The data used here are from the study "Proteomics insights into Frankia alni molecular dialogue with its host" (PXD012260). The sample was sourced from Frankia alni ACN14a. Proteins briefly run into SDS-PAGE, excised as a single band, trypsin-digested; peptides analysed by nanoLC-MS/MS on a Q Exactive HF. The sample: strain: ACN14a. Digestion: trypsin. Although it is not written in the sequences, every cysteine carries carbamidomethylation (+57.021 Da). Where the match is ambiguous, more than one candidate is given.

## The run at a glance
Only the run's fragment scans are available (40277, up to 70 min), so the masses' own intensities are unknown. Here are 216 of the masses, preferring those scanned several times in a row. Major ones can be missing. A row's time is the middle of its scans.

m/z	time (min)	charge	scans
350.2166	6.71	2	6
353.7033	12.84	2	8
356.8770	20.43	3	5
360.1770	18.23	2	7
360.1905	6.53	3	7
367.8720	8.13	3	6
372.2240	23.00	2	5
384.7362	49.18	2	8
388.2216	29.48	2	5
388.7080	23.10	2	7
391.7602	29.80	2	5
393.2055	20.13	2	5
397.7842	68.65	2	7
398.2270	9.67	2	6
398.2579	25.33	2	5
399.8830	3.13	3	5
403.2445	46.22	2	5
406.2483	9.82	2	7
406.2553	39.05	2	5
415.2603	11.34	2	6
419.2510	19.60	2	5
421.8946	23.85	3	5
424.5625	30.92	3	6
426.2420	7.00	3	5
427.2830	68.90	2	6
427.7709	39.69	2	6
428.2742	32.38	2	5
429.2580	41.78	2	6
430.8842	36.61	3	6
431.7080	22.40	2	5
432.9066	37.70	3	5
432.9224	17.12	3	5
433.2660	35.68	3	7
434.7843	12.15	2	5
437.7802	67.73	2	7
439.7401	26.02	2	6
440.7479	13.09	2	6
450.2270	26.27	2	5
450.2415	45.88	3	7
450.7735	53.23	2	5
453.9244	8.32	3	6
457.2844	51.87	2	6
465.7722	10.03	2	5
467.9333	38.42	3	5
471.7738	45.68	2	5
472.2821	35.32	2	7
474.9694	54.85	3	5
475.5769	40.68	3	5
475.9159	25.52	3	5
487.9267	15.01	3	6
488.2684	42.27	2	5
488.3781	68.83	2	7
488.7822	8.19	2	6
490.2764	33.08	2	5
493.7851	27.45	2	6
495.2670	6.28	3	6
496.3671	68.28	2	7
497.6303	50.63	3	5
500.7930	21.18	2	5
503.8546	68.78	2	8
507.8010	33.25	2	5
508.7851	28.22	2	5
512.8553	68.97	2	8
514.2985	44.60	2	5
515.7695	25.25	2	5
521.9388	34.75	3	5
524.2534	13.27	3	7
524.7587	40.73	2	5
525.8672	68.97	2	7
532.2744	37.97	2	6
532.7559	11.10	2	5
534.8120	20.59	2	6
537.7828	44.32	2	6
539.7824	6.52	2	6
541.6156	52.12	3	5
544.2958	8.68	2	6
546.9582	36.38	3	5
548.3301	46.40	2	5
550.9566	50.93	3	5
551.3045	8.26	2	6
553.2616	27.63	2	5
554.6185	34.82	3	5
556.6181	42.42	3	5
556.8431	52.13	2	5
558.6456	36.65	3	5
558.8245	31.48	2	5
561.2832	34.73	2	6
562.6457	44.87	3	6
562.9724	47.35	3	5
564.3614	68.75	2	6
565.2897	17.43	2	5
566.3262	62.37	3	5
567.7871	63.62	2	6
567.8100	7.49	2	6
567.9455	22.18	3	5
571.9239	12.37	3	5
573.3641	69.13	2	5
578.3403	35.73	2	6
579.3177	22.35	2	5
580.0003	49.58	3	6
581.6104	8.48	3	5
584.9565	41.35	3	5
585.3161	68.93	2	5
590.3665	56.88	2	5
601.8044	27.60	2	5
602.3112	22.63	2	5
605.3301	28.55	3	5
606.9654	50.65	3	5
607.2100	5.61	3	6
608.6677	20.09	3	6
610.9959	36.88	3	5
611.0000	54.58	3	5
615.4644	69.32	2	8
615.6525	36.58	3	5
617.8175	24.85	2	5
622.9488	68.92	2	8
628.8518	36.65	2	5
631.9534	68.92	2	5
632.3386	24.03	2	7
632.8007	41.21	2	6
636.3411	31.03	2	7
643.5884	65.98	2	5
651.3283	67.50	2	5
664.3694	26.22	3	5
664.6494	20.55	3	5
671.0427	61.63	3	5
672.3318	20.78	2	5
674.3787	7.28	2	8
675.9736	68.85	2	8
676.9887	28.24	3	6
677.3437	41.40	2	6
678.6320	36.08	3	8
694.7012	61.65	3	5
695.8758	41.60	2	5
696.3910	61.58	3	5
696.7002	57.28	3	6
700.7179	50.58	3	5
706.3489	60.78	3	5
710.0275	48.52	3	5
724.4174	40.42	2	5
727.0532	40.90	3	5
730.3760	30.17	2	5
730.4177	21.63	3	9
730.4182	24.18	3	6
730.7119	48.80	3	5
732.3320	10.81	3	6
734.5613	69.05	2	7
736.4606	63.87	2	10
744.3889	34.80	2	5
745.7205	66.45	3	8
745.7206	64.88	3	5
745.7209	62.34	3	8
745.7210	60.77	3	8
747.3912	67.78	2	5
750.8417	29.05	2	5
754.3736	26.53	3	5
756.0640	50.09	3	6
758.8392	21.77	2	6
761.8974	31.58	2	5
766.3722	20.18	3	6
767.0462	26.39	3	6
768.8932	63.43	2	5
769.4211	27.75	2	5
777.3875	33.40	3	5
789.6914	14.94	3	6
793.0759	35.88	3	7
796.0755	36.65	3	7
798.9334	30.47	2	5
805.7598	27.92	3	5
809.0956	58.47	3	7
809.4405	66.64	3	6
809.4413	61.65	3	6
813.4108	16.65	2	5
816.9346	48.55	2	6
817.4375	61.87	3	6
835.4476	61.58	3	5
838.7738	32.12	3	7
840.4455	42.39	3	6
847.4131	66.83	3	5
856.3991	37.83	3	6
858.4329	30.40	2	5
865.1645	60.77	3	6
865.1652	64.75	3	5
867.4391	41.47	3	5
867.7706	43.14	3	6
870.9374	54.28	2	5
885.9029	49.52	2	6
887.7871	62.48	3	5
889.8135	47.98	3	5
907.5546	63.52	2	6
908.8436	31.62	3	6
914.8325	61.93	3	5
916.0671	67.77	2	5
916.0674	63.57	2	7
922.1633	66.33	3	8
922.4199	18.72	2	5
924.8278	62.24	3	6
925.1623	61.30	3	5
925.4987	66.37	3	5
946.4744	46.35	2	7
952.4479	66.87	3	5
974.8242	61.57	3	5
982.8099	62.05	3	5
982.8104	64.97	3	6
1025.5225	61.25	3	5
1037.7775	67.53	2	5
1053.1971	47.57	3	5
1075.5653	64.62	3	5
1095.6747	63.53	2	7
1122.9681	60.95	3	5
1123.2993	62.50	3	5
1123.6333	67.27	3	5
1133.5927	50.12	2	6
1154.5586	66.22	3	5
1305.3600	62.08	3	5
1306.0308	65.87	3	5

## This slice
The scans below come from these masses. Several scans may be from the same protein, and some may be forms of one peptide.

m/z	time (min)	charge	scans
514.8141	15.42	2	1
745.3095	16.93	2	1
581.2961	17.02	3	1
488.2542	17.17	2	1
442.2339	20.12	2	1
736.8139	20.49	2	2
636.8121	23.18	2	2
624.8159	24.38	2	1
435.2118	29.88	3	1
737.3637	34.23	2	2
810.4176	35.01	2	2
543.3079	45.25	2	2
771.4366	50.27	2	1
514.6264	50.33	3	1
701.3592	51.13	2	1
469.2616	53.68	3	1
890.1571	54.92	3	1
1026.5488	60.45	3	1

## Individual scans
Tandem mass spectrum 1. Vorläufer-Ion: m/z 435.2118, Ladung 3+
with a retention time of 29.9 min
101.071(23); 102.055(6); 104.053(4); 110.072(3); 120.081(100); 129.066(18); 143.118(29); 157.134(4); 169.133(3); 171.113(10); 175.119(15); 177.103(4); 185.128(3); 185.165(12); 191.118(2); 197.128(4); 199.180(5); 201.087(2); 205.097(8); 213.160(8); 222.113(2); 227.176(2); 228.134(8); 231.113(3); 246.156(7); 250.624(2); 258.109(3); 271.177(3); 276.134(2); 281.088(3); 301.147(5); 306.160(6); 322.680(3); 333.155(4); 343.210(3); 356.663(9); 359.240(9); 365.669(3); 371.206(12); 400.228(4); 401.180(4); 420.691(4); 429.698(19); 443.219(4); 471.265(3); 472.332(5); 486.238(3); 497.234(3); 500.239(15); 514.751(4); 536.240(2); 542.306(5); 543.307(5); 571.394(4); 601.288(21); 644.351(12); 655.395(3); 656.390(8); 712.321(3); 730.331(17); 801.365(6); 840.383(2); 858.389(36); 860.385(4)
Proposed sequence: GAFGIGAETGHMR
Conf.: 99%
Also possible: none
From: Glucokinase (FRAAL5091, Q0RFL1)
Identified fragments:
m/z 101.071: a2
m/z 102.055: immonium E
m/z 104.053: immonium M
m/z 110.072: immonium H
m/z 120.081: immonium F
m/z 129.066: b2
m/z 143.118: internal GI-CO
m/z 171.113: internal GI
m/z 175.119: y1
m/z 177.103: internal FG-CO
m/z 201.087: internal AE
m/z 205.097: internal FG
m/z 222.113: y3²⁺
m/z 228.134: internal GIG
m/z 250.624: y4²⁺
m/z 258.109: internal GAE
m/z 276.134: b3
m/z 301.147: y5²⁺
m/z 306.160: y2
m/z 333.155: b4
m/z 356.663: y6-H2O²⁺
m/z 365.669: y6²⁺
m/z 420.691: y8-H2O²⁺
m/z 429.698: y8²⁺
m/z 443.219: y3
m/z 486.238: y9²⁺
m/z 500.239: y4
m/z 514.751: y10²⁺
m/z 601.288: y5
m/z 712.321: y6-H2O
m/z 730.331: y6
m/z 801.365: y7
m/z 840.383: y8-H2O
m/z 858.389: y8

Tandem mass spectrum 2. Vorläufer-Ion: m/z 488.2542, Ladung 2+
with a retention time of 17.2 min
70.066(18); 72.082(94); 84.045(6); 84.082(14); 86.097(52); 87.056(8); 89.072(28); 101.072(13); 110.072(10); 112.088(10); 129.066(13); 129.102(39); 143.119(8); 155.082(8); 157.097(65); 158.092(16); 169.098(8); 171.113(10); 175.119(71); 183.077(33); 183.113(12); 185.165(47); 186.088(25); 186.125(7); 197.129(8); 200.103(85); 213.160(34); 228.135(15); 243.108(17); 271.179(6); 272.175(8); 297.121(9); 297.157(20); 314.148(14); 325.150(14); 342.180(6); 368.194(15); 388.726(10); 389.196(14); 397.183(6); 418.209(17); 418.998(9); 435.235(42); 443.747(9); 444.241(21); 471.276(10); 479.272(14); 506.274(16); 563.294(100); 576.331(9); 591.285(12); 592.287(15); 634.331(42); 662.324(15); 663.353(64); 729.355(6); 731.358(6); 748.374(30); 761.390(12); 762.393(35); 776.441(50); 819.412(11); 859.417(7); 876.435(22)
Proposed sequence: VGANAGAPYR
Conf.: 99%
Also possible: none
From: Guanylate kinase (FRAAL0810, Q0RSI3)
Identified fragments:
m/z 70.066: immonium P
m/z 72.082: immonium V
m/z 87.056: immonium N
m/z 101.072: internal GA-CO
m/z 112.088: immonium R-NH3
m/z 129.066: internal GA
m/z 129.102: a2
m/z 157.097: b2
m/z 158.092: y1-NH3
m/z 169.098: internal AP
m/z 175.119: y1
m/z 186.088: internal AN
m/z 200.103: internal AGA
m/z 228.135: b3
m/z 243.108: internal GAN
m/z 297.157: internal AGAP
m/z 314.148: internal GANA
m/z 325.150: b4-NH3
m/z 342.180: b4
m/z 418.209: y3-NH3
m/z 435.235: y3
m/z 506.274: y4
m/z 563.294: y5
m/z 634.331: y6
m/z 748.374: y7
m/z 819.412: y8
m/z 876.435: y9

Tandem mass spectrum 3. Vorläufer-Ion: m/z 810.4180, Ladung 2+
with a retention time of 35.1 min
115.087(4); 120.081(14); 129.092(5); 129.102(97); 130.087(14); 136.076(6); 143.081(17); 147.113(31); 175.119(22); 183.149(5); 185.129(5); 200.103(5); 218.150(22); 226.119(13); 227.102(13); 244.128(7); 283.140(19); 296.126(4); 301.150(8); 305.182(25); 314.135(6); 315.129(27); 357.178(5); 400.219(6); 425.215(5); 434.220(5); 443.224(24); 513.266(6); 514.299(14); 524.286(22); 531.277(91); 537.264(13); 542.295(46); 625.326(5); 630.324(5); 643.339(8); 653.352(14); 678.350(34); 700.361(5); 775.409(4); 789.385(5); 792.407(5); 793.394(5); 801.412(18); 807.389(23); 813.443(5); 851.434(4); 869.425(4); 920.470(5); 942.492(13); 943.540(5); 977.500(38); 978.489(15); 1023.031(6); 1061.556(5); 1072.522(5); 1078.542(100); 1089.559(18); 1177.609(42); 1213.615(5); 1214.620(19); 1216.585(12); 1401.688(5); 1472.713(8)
Proposed sequence: AAGDKVTGIEFPESAK
Conf.: 99%
Also possible: none
From: Molybdate-binding protein (FRAAL3835, Q0RJ35)
Identified fragments:
m/z 115.087: a2
m/z 120.081: immonium F
m/z 129.102: y1-H2O
m/z 130.087: y1-NH3
m/z 143.081: b2
m/z 147.113: y1
m/z 200.103: b3
m/z 218.150: y2
m/z 227.102: internal PE
m/z 244.128: internal DK
m/z 296.126: internal PES-H2O
m/z 301.150: internal GDK
m/z 305.182: y3
m/z 314.135: internal PES
m/z 315.129: b4
m/z 400.219: internal GDKV
m/z 425.215: b5-H2O
m/z 434.220: y4
m/z 443.224: b5
m/z 513.266: y5-H2O
m/z 514.299: a6
m/z 524.286: b6-H2O
m/z 531.277: y5
m/z 542.295: b6
m/z 625.326: b7-H2O
m/z 643.339: b7
m/z 653.352: y12²⁺
m/z 678.350: y6
m/z 700.361: b8
m/z 789.385: y7-H2O
m/z 801.412: parent-H2O²⁺
m/z 807.389: y7
m/z 813.443: b9
m/z 920.470: y8
m/z 942.492: b10
m/z 977.500: y9
m/z 1061.556: a11
m/z 1072.522: b11-NH3
m/z 1078.542: y10
m/z 1089.559: b11
m/z 1177.609: y11

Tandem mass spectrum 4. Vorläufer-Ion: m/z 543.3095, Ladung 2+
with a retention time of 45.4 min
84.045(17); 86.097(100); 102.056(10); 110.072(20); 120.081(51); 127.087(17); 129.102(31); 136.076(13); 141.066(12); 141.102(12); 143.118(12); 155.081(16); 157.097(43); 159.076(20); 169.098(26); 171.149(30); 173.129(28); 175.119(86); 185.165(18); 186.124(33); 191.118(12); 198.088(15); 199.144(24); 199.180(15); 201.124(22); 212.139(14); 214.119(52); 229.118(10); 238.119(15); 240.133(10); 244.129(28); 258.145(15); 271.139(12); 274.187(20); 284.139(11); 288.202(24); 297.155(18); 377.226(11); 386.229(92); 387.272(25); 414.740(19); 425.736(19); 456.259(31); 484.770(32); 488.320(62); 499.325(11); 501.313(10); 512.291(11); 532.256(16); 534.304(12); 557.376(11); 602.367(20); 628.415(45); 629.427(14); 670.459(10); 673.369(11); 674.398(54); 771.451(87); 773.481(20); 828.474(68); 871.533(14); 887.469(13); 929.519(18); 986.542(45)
Proposed sequence: VGTGPWTIVR
Conf.: 99%
Also possible: none
From: Secreted protein (FRAAL5922, Q0RDC3)
Identified fragments:
m/z 86.097: immonium L/I
m/z 127.087: internal GP-CO
m/z 129.102: a2
m/z 141.066: internal GT-H2O
m/z 155.081: internal GP
m/z 157.097: b2
m/z 159.076: internal GT
m/z 175.119: y1
m/z 240.133: b3-H2O
m/z 258.145: b3
m/z 274.187: y2
m/z 284.139: internal PW
m/z 297.155: b4-H2O
m/z 377.226: y6-H2O²⁺
m/z 386.229: y6²⁺
m/z 387.272: y3
m/z 414.740: y7²⁺
m/z 456.259: y8-H2O²⁺
m/z 484.770: y9-H2O²⁺
m/z 488.320: y4
m/z 534.304: parent-H2O²⁺
m/z 674.398: y5
m/z 771.451: y6
m/z 828.474: y7
m/z 929.519: y8
m/z 986.542: y9

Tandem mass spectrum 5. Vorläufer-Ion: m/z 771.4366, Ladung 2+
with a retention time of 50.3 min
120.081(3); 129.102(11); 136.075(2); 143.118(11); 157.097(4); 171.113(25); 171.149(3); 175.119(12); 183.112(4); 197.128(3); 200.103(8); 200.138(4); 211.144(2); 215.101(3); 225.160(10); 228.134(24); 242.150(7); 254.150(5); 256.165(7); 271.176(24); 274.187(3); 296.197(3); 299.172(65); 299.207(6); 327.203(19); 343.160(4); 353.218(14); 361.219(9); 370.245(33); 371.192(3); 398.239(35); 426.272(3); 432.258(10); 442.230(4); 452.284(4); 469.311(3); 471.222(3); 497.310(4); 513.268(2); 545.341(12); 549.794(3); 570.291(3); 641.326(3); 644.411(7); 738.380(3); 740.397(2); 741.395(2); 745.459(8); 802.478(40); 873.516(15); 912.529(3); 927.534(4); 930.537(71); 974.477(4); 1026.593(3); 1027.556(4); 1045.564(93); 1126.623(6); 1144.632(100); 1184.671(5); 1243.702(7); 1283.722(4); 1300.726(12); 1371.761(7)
Proposed sequence: VAAGVVDGAGTVLASVR
Conf.: 99%
Also possible: none
From: Glucokinase (FRAAL5091, Q0RFL1)
Identified fragments:
m/z 129.102: internal GV-CO
m/z 143.118: a2
m/z 157.097: internal GV
m/z 171.113: b2
m/z 175.119: y1
m/z 200.103: internal AAG
m/z 215.101: internal VD
m/z 228.134: internal AGV
m/z 242.150: b3
m/z 256.165: internal GVV
m/z 271.176: a4
m/z 274.187: y2
m/z 299.172: b4
m/z 327.203: internal AGVV
m/z 343.160: internal VDGA
m/z 361.219: y3
m/z 370.245: a5
m/z 371.192: internal GVVD
m/z 398.239: b5
m/z 432.258: y4
m/z 469.311: a6
m/z 497.310: b6
m/z 545.341: y5
m/z 644.411: y6
m/z 740.397: b9
m/z 745.459: y7
m/z 802.478: y8
m/z 873.516: y9
m/z 912.529: y10-H2O
m/z 930.537: y10
m/z 1027.556: y11-H2O
m/z 1045.564: y11
m/z 1126.623: y12-H2O
m/z 1144.632: y12
m/z 1243.702: y13
m/z 1300.726: y14
m/z 1371.761: y15

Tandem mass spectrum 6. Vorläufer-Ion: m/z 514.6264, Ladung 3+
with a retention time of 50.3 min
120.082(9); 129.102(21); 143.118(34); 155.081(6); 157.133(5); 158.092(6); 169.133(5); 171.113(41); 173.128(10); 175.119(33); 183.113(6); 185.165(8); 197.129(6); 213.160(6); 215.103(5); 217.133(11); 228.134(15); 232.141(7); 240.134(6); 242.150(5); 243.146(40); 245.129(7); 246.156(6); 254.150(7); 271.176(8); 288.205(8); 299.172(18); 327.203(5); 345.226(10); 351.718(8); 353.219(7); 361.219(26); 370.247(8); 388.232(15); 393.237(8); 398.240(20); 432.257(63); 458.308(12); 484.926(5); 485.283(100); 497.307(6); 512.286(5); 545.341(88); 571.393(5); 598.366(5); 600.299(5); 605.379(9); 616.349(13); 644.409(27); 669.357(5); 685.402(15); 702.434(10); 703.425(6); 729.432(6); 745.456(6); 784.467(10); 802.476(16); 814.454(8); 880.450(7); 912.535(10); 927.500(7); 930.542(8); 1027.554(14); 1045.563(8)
Same neutral mass as scan 5, at another charge and at about the same time. Recurring here: that scan's y3, y4, y5, y6, y7, y8, y10 and y11.
Proposed sequence: VAAGVVDGAGTVLASVR
Conf.: 99%
Also possible: none
From: Glucokinase (FRAAL5091, Q0RFL1)
Identified fragments:
m/z 143.118: a2
m/z 158.092: y1-NH3
m/z 171.113: b2
m/z 175.119: y1
m/z 185.165: internal VL-CO
m/z 213.160: internal VL
m/z 215.103: internal VD
m/z 228.134: internal AGV
m/z 242.150: b3
m/z 271.176: a4
m/z 299.172: b4
m/z 327.203: internal AGVV
m/z 361.219: y3
m/z 370.247: a5
m/z 398.240: b5
m/z 432.257: y4
m/z 497.307: b6
m/z 545.341: y5
m/z 644.409: y6
m/z 669.357: b8
m/z 745.456: y7
m/z 784.467: y8-H2O
m/z 802.476: y8
m/z 880.450: b11-H2O
m/z 930.542: y10
m/z 1027.554: y11-H2O
m/z 1045.563: y11
Probably co-isolated: MKVSAVLESLPGVGR (3+), giving y2 232.141, y4 388.232, y5 485.283, y6 598.366, b6 616.349, y7 685.402, b7 729.432

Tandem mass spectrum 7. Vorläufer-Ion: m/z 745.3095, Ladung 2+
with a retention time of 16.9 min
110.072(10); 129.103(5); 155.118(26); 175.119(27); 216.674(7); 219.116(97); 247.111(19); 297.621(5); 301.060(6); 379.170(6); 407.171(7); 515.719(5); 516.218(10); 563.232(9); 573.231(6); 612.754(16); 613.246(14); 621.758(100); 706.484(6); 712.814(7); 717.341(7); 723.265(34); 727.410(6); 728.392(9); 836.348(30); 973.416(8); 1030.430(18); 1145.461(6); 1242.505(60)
Proposed sequence: M(+15.99)VPDGHLCGCGNR selected as M+1
Conf.: 99%
Also possible: none
From: Glucokinase (FRAAL5091, Q0RFL1)
Identified fragments:
m/z 110.072: immonium H
m/z 175.119: y1
m/z 219.116: a2
m/z 247.111: b2
m/z 515.719: y9²⁺
m/z 516.218: b5
m/z 563.232: y5
m/z 573.231: y10²⁺
m/z 612.754: y11-H2O²⁺
m/z 613.246: y11-NH3²⁺
m/z 621.758: y11²⁺
m/z 712.814: parent-CH4SO²⁺
m/z 723.265: y6
m/z 836.348: y7
m/z 973.416: y8
m/z 1030.430: y9
m/z 1145.461: y10
m/z 1242.505: y11

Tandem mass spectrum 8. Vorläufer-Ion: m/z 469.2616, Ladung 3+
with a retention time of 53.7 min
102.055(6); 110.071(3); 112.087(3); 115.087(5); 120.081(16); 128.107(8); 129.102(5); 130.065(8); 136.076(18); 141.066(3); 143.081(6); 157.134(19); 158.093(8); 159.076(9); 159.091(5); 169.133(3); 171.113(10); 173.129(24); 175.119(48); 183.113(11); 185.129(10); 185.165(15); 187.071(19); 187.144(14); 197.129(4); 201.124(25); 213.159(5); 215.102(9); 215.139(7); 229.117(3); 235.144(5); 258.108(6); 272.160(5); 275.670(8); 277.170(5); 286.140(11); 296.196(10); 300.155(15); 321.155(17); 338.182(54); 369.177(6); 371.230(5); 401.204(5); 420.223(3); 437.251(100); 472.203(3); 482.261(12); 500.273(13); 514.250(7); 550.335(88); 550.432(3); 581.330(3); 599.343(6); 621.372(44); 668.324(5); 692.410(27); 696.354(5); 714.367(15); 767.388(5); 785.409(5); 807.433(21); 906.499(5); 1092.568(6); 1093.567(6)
Proposed sequence: VTLGEVDAALVYR
Conf.: 99%
Also possible: none
From: Molybdate-binding protein (FRAAL3835, Q0RJ35)
Identified fragments:
m/z 102.055: immonium E
m/z 112.087: immonium R-NH3
m/z 115.087: internal AA-CO
m/z 136.076: immonium Y
m/z 143.081: internal AA
m/z 157.134: internal AL-CO
m/z 158.093: y1-NH3
m/z 159.076: internal GE-CO
m/z 171.113: internal LG
m/z 173.129: a2
m/z 175.119: y1
m/z 183.113: b2-H2O
m/z 185.129: internal AL
m/z 185.165: internal LV-CO
m/z 187.071: internal GE
m/z 187.144: internal TL-CO
m/z 197.129: internal TL-H2O
m/z 201.124: b2
m/z 213.159: internal LV
m/z 215.102: internal VD
m/z 215.139: internal TL
m/z 229.117: internal EV
m/z 258.108: internal DAA
m/z 272.160: internal TLG
m/z 275.670: y4²⁺
m/z 286.140: internal GEV
m/z 296.196: b3-H2O
m/z 300.155: internal LGE
m/z 321.155: y2-NH3
m/z 338.182: y2
m/z 371.230: b4
m/z 401.204: internal TLGE
m/z 420.223: y3-NH3
m/z 437.251: y3
m/z 482.261: b5-H2O
m/z 500.273: b5
m/z 550.335: y4
m/z 581.330: b6-H2O
m/z 599.343: b6
m/z 621.372: y5
m/z 692.410: y6
m/z 696.354: b7-H2O
m/z 714.367: b7
m/z 767.388: b8-H2O
m/z 785.409: b8
m/z 807.433: y7
m/z 906.499: y8
m/z 1092.568: y10
m/z 1093.567: y10+i

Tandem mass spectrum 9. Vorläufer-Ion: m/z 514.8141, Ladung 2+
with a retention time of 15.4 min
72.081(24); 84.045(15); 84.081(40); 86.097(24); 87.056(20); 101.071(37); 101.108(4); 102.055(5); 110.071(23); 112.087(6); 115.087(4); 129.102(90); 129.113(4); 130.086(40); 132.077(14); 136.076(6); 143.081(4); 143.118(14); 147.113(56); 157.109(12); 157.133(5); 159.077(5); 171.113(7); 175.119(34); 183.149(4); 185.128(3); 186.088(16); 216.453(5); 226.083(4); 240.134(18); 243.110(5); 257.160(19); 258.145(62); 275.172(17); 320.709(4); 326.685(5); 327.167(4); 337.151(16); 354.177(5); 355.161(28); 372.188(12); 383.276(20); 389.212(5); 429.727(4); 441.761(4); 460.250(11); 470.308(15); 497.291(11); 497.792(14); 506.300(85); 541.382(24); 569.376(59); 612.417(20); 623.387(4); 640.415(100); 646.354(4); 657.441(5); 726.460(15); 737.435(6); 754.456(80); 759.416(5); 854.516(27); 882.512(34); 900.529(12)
Proposed sequence: KQLLRDAGK
Conf.: 90%
Also possible: none
From: TIR domain-containing protein (FRAAL5311, Q0RF07)
Identified fragments:
m/z 84.045: immonium Q-NH3
m/z 84.081: immonium K-NH3
m/z 86.097: immonium L/I
m/z 101.071: immonium Q
m/z 101.108: a1
m/z 112.087: immonium R-NH3
m/z 129.102: y1-H2O
m/z 129.113: immonium R
m/z 130.086: y1-NH3
m/z 147.113: y1
m/z 240.134: b2-NH3
m/z 257.160: b2
m/z 258.145: y3-NH3
m/z 275.172: y3
m/z 372.188: y4-H2O
m/z 383.276: internal LLR
m/z 441.761: b8²⁺
m/z 506.300: parent-NH3²⁺
m/z 726.460: a6
m/z 737.435: b6-NH3
m/z 754.456: b6
m/z 854.516: a8
m/z 882.512: b8
m/z 900.529: y8

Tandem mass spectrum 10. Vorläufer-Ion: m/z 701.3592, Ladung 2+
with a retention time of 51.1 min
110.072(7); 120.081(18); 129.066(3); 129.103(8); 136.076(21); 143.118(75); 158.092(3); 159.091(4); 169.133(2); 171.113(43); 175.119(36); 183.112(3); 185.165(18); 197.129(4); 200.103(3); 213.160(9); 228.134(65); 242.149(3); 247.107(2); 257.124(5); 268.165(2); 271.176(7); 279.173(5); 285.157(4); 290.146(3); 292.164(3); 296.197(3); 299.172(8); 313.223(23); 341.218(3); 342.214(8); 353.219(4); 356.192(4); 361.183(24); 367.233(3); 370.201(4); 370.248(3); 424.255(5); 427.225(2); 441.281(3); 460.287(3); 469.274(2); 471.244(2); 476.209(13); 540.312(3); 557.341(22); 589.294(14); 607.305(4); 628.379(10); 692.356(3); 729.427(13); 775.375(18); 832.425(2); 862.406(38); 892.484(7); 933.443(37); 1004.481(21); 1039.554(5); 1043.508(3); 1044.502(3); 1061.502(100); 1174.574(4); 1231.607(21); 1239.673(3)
Proposed sequence: AVGIGAASWIDADR
Conf.: 99%
Also possible: none
From: Glucokinase (FRAAL5091, Q0RFL1)
Identified fragments:
m/z 129.066: internal GA
m/z 143.118: a2
m/z 158.092: y1-NH3
m/z 159.091: immonium W
m/z 171.113: b2
m/z 175.119: y1
m/z 200.103: internal GAA
m/z 228.134: b3
m/z 242.149: internal IGA
m/z 290.146: y2
m/z 299.172: internal GIGA
m/z 313.223: a4
m/z 341.218: b4
m/z 361.183: y3
m/z 441.281: a6
m/z 469.274: b6
m/z 476.209: y4
m/z 540.312: b7
m/z 589.294: y5
m/z 607.305: y12-H2O²⁺
m/z 692.356: parent-H2O²⁺
m/z 775.375: y6
m/z 862.406: y7
m/z 933.443: y8
m/z 1004.481: y9
m/z 1061.502: y10
m/z 1231.607: y12
Probably co-isolated: IVEEYKVTVFYTAPTAIR (3+), giving b2 213.160, y4 460.287, b4 471.244, y5 557.341, y6 628.379, y7 729.427, y8 892.484, y9 1039.554, y11 1239.673

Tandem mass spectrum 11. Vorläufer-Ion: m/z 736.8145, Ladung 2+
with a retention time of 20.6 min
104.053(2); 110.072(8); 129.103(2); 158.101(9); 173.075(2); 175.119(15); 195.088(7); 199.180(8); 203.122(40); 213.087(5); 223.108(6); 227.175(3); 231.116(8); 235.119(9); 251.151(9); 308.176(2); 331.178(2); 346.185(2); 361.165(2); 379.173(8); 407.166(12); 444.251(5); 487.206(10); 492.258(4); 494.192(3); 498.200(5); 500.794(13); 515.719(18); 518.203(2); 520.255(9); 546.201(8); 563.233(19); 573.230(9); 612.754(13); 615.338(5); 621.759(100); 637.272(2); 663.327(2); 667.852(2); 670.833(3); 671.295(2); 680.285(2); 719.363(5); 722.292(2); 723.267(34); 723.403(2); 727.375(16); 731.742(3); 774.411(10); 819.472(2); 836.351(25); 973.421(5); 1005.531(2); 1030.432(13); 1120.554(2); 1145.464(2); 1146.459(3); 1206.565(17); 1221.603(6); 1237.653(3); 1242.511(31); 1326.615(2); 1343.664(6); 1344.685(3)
Proposed sequence: MVPDGHLCGCGNR
Conf.: 99%
Also possible: none
From: Glucokinase (FRAAL5091, Q0RFL1)
Identified fragments:
m/z 104.053: immonium M
m/z 110.072: immonium H
m/z 175.119: y1
m/z 195.088: internal GH
m/z 203.122: a2
m/z 213.087: internal PD
m/z 231.116: b2
m/z 251.151: internal HL
m/z 346.185: y3
m/z 407.166: internal PDGH
m/z 487.206: y8²⁺
m/z 515.719: y9²⁺
m/z 520.255: internal PDGHL
m/z 546.201: y5-NH3
m/z 563.233: y5
m/z 573.230: y10²⁺
m/z 612.754: y11-H2O²⁺
m/z 621.759: y11²⁺
m/z 637.272: b6
m/z 671.295: y12²⁺
m/z 680.285: internal PDGHLC
m/z 723.267: y6
m/z 836.351: y7
m/z 973.421: y8
m/z 1030.432: y9
m/z 1145.464: y10
m/z 1146.459: y10+i
m/z 1242.511: y11

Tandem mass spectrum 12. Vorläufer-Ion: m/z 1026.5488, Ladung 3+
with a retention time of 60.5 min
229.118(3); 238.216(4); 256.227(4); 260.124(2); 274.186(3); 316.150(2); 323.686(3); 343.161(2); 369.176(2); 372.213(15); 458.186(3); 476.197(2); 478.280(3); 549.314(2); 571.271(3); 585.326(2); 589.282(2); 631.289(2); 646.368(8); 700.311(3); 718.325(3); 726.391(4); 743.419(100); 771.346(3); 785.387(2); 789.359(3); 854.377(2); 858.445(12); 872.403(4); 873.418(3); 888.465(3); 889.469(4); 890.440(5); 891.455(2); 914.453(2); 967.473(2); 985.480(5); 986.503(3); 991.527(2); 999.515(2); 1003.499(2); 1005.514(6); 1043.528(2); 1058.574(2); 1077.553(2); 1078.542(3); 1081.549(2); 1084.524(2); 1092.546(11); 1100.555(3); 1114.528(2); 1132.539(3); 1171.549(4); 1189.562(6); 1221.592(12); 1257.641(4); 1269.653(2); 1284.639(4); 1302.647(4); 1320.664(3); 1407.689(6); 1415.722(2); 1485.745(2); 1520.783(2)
Proposed sequence: not identified

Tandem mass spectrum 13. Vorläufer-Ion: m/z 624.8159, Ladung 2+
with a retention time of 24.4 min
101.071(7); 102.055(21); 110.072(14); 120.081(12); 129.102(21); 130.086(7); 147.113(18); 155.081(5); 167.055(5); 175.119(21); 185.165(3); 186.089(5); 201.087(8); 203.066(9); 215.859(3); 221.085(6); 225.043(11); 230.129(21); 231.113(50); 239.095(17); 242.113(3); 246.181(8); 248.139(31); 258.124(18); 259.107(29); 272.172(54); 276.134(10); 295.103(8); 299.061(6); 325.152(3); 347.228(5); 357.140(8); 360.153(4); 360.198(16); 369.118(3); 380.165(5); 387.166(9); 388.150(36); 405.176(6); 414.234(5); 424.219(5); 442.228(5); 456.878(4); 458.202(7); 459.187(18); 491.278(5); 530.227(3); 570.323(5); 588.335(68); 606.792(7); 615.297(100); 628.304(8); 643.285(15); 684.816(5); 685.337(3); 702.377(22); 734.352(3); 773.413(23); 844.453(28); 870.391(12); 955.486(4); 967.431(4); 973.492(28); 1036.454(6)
Proposed sequence: QFEAANPGSTVK
Conf.: 99%
Also possible: none
From: Molybdate-binding protein (FRAAL3835, Q0RJ35)
Identified fragments:
m/z 101.071: a1
m/z 102.055: immonium E
m/z 120.081: immonium F
m/z 129.102: y1-H2O
m/z 130.086: y1-NH3
m/z 147.113: y1
m/z 155.081: internal PG
m/z 201.087: internal EA
m/z 242.113: internal PGS
m/z 246.181: y2
m/z 248.139: a2
m/z 258.124: b2-H2O
m/z 259.107: b2-NH3
m/z 276.134: b2
m/z 347.228: y3
m/z 387.166: b3-H2O
m/z 388.150: b3-NH3
m/z 405.176: b3
m/z 442.228: internal PGSTV
m/z 458.202: b4-H2O
m/z 459.187: b4-NH3
m/z 491.278: y5
m/z 530.227: b5-NH3
m/z 570.323: y6-H2O
m/z 588.335: y6
m/z 643.285: b6-H2O
m/z 702.377: y7
m/z 773.413: y8
m/z 844.453: y9
m/z 955.486: y10-H2O
m/z 973.492: y10

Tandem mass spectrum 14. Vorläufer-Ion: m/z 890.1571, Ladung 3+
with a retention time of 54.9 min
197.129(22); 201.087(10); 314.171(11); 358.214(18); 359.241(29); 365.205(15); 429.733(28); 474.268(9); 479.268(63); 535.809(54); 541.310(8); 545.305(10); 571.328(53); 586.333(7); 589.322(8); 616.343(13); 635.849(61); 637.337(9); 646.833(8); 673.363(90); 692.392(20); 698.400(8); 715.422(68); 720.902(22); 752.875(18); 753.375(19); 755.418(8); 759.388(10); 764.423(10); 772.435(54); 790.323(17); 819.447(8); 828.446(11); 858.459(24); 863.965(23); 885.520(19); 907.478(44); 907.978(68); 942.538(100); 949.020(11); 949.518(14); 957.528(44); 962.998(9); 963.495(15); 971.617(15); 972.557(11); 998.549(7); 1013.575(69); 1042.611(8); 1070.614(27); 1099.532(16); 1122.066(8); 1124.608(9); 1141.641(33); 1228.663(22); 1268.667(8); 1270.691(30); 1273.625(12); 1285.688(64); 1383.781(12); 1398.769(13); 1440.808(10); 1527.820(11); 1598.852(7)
Proposed sequence: AHRPPAEVVIAELGSQAGLVGAADLAR
Conf.: 99%
Also possible: none
From: Glucokinase (FRAAL5091, Q0RFL1)
Identified fragments:
m/z 201.087: internal AE
m/z 314.171: internal IAE
m/z 359.241: y3
m/z 365.205: b3
m/z 429.733: b8²⁺
m/z 474.268: y4
m/z 479.268: b9²⁺
m/z 535.809: b10²⁺
m/z 545.305: y5
m/z 571.328: b11²⁺
m/z 616.343: y6
m/z 635.849: b12²⁺
m/z 673.363: y7
m/z 692.392: b13²⁺
m/z 720.902: b14²⁺
m/z 759.388: b7
m/z 764.423: b15²⁺
m/z 772.435: y8
m/z 819.447: b16-H2O²⁺
m/z 828.446: b16²⁺
m/z 858.459: b8
m/z 863.965: b17²⁺
m/z 885.520: y9
m/z 942.538: y10
m/z 949.020: b19²⁺
m/z 949.518: b19²⁺+i
m/z 957.528: b9
m/z 998.549: b20²⁺
m/z 1013.575: y11
m/z 1042.611: a10
m/z 1070.614: b10
m/z 1141.641: b11
m/z 1228.663: y13
m/z 1268.667: y14-NH3
m/z 1270.691: b12
m/z 1285.688: y14
m/z 1383.781: b13
m/z 1398.769: y15
m/z 1440.808: b14
m/z 1527.820: b15
m/z 1598.852: y17

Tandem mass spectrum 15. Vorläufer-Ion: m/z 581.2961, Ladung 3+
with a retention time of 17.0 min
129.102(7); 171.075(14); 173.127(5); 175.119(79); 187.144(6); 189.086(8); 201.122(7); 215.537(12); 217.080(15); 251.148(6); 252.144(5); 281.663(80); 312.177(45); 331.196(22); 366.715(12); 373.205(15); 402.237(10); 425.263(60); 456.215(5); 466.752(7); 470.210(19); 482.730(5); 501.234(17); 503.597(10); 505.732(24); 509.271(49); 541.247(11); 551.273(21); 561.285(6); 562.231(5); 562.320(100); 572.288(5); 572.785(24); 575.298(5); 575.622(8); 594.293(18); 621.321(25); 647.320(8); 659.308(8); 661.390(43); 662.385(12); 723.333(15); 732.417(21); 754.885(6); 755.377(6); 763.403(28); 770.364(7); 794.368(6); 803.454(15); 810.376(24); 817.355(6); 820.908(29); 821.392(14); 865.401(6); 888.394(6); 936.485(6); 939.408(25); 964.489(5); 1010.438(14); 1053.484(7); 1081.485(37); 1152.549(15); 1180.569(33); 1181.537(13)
Proposed sequence: TDQRPPDEAAVHIHR
Conf.: 99%
Also possible: none
From: Guanylate kinase (FRAAL0810, Q0RSI3)
Identified fragments:
m/z 175.119: y1
m/z 189.086: a2
m/z 217.080: b2
m/z 251.148: internal HI
m/z 281.663: y4²⁺
m/z 312.177: y2
m/z 331.196: y5²⁺
m/z 366.715: y6²⁺
m/z 402.237: y7²⁺
m/z 425.263: y3
m/z 466.752: y8²⁺
m/z 470.210: b8²⁺
m/z 501.234: b4
m/z 505.732: b9²⁺
m/z 509.271: y13³⁺
m/z 541.247: b10²⁺
m/z 562.320: y4
m/z 575.298: parent-H2O³⁺
m/z 575.622: parent-NH3³⁺
m/z 621.321: y11²⁺
m/z 659.308: b12²⁺
m/z 661.390: y5
m/z 732.417: y6
m/z 754.885: y13-NH3²⁺
m/z 763.403: y13²⁺
m/z 803.454: y7
m/z 810.376: b7
m/z 820.908: y14²⁺
m/z 939.408: b8
m/z 1010.438: b9
m/z 1053.484: a10
m/z 1081.485: b10
m/z 1180.569: b11

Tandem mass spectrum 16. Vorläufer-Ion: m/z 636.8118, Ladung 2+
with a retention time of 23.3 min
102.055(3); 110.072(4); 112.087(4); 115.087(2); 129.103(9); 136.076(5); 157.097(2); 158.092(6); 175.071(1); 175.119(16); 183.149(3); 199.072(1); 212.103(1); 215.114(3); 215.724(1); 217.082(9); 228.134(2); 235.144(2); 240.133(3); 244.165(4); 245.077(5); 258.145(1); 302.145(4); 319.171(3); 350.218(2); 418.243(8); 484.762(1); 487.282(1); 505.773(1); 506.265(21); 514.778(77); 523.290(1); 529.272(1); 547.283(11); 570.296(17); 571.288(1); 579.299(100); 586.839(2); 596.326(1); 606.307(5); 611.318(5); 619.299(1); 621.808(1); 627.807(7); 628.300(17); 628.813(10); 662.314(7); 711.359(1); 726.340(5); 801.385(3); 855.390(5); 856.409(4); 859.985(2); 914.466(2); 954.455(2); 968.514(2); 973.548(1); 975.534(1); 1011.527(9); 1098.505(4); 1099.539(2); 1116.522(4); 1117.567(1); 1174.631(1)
Proposed sequence: DEPLRDEVSGR
Conf.: 99%
Also possible: none
From: Glucokinase (FRAAL5091, Q0RFL1)
Identified fragments:
m/z 102.055: immonium E
m/z 112.087: immonium R-NH3
m/z 158.092: y1-NH3
m/z 175.119: y1
m/z 215.114: y2-NH3
m/z 217.082: a2
m/z 245.077: b2
m/z 302.145: y3-NH3
m/z 319.171: y3
m/z 418.243: y4
m/z 505.773: y9-H2O²⁺
m/z 506.265: y9-NH3²⁺
m/z 514.778: y9²⁺
m/z 529.272: y5-H2O
m/z 547.283: y5
m/z 570.296: y10-H2O²⁺
m/z 579.299: y10²⁺
m/z 611.318: b5
m/z 627.807: parent-H2O²⁺
m/z 628.300: parent-NH3²⁺
m/z 662.314: y6
m/z 726.340: b6
m/z 801.385: y7-NH3
m/z 855.390: b7
m/z 914.466: y8-NH3
m/z 954.455: b8
m/z 1011.527: y9-NH3
m/z 1098.505: b10

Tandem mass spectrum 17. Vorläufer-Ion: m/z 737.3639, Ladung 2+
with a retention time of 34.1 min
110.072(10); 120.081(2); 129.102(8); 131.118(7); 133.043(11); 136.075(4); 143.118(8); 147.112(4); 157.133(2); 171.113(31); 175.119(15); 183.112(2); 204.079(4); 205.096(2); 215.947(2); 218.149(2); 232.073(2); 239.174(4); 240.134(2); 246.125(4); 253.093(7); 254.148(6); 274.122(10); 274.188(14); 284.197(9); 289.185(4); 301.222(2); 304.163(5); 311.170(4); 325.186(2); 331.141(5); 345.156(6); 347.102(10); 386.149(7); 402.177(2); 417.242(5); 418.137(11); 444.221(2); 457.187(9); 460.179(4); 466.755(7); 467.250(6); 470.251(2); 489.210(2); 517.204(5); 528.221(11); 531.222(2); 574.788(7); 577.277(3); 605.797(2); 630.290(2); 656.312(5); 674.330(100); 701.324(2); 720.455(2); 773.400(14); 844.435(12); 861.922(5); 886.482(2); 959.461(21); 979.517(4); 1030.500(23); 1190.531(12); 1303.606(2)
Proposed sequence: VALCADAVPCGAAAK
Conf.: 99%
Also possible: none
From: Molybdate-binding protein (FRAAL3835, Q0RJ35)
Identified fragments:
m/z 129.102: y1-H2O
m/z 133.043: immonium C(cam)
m/z 143.118: a2
m/z 147.112: y1
m/z 171.113: b2
m/z 204.079: internal CA-CO
m/z 218.149: y2
m/z 232.073: internal CA
m/z 246.125: internal LC-CO
m/z 274.122: internal LC
m/z 284.197: b3
m/z 289.185: y3
m/z 345.156: internal ALC
m/z 347.102: internal CAD
m/z 386.149: internal PCGA
m/z 417.242: y5
m/z 418.137: internal CADA
m/z 444.221: b4
m/z 457.187: internal PCGAA
m/z 528.221: internal PCGAAA
m/z 577.277: y6
m/z 630.290: b6
m/z 674.330: y7
m/z 701.324: b7
m/z 773.400: y8
m/z 844.435: y9
m/z 959.461: y10
m/z 1030.500: y11
m/z 1190.531: y12
m/z 1303.606: y13

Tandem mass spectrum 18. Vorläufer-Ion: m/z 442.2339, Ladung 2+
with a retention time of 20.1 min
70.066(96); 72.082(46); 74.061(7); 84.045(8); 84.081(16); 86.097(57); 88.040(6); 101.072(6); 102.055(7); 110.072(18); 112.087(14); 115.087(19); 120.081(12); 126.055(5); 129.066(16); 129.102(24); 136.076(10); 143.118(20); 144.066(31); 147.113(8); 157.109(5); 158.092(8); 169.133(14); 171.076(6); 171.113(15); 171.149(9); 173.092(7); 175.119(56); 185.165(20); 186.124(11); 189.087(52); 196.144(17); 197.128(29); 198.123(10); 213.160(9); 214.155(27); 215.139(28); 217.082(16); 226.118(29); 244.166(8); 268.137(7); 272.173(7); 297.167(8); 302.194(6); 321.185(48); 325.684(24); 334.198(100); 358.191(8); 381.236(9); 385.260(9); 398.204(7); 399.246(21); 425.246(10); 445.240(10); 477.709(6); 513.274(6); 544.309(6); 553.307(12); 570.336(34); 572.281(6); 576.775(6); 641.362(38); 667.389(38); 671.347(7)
Proposed sequence: DTPQGPIR
Conf.: 90%
Also possible: none
From: Squalene--hopene cyclase (shc1, Q0RQT3)
Identified fragments:
m/z 70.066: immonium P
m/z 74.061: immonium T
m/z 84.045: immonium Q-NH3
m/z 86.097: immonium L/I
m/z 88.040: a1
m/z 101.072: immonium Q
m/z 112.087: immonium R-NH3
m/z 157.109: y1-H2O
m/z 158.092: y1-NH3
m/z 175.119: y1
m/z 189.087: a2
m/z 198.123: internal PQ-CO
m/z 217.082: b2
m/z 226.118: internal PQ
m/z 325.684: y6-NH3²⁺
m/z 334.198: y6²⁺
m/z 385.260: y3
m/z 425.246: y4-NH3
m/z 553.307: y5-NH3
m/z 570.336: y5
m/z 667.389: y6

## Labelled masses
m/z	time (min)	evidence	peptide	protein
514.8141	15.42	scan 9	KQLLRDAGK	TIR domain-containing protein (Q0RF07)
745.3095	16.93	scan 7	M(+15.99)VPDGHLCGCGNR selected as M+1	Glucokinase (Q0RFL1)
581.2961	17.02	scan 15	TDQRPPDEAAVHIHR	Guanylate kinase (Q0RSI3)
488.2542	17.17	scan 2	VGANAGAPYR	Guanylate kinase (Q0RSI3)
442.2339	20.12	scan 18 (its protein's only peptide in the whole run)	DTPQGPIR	shc1 (rests on one peptide)
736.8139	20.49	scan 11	MVPDGHLCGCGNR	Glucokinase (Q0RFL1)
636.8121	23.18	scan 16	DEPLRDEVSGR	Glucokinase (Q0RFL1)
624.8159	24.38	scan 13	QFEAANPGSTVK	Molybdate-binding protein (Q0RJ35)
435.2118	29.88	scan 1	GAFGIGAETGHMR	Glucokinase (Q0RFL1)
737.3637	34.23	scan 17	VALCADAVPCGAAAK	Molybdate-binding protein (Q0RJ35)
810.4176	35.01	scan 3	AAGDKVTGIEFPESAK	Molybdate-binding protein (Q0RJ35)
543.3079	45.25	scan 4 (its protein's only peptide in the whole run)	VGTGPWTIVR	Secreted protein (Q0RDC3) (rests on one peptide)
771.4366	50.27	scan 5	VAAGVVDGAGTVLASVR	Glucokinase (Q0RFL1)
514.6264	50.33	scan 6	VAAGVVDGAGTVLASVR	Glucokinase (Q0RFL1)
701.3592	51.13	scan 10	AVGIGAASWIDADR	Glucokinase (Q0RFL1)
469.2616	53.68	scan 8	VTLGEVDAALVYR	Molybdate-binding protein (Q0RJ35)
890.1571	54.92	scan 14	AHRPPAEVVIAELGSQAGLVGAADLAR	Glucokinase (Q0RFL1)
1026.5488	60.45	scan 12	unlabelled	-

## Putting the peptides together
- Scans 1, 5, 6, 7, 10, 11, 14 and 16: 6 peptides of Glucokinase (FRAAL5091, Q0RFL1). These scans cover residues 8-24, 54-67, 80-90, 142-167 and 280-306 of its 307 residues.
- Scans 2 and 15: 2 peptides of Guanylate kinase (FRAAL0810, Q0RSI3). These scans cover residues 38-47 and 164-178 of its 195 residues.
- Scans 3, 8, 13 and 17: 4 peptides of Molybdate-binding protein (FRAAL3835, Q0RJ35). These scans cover residues 23-34, 110-124, 150-162 and 167-182 of its 225 residues.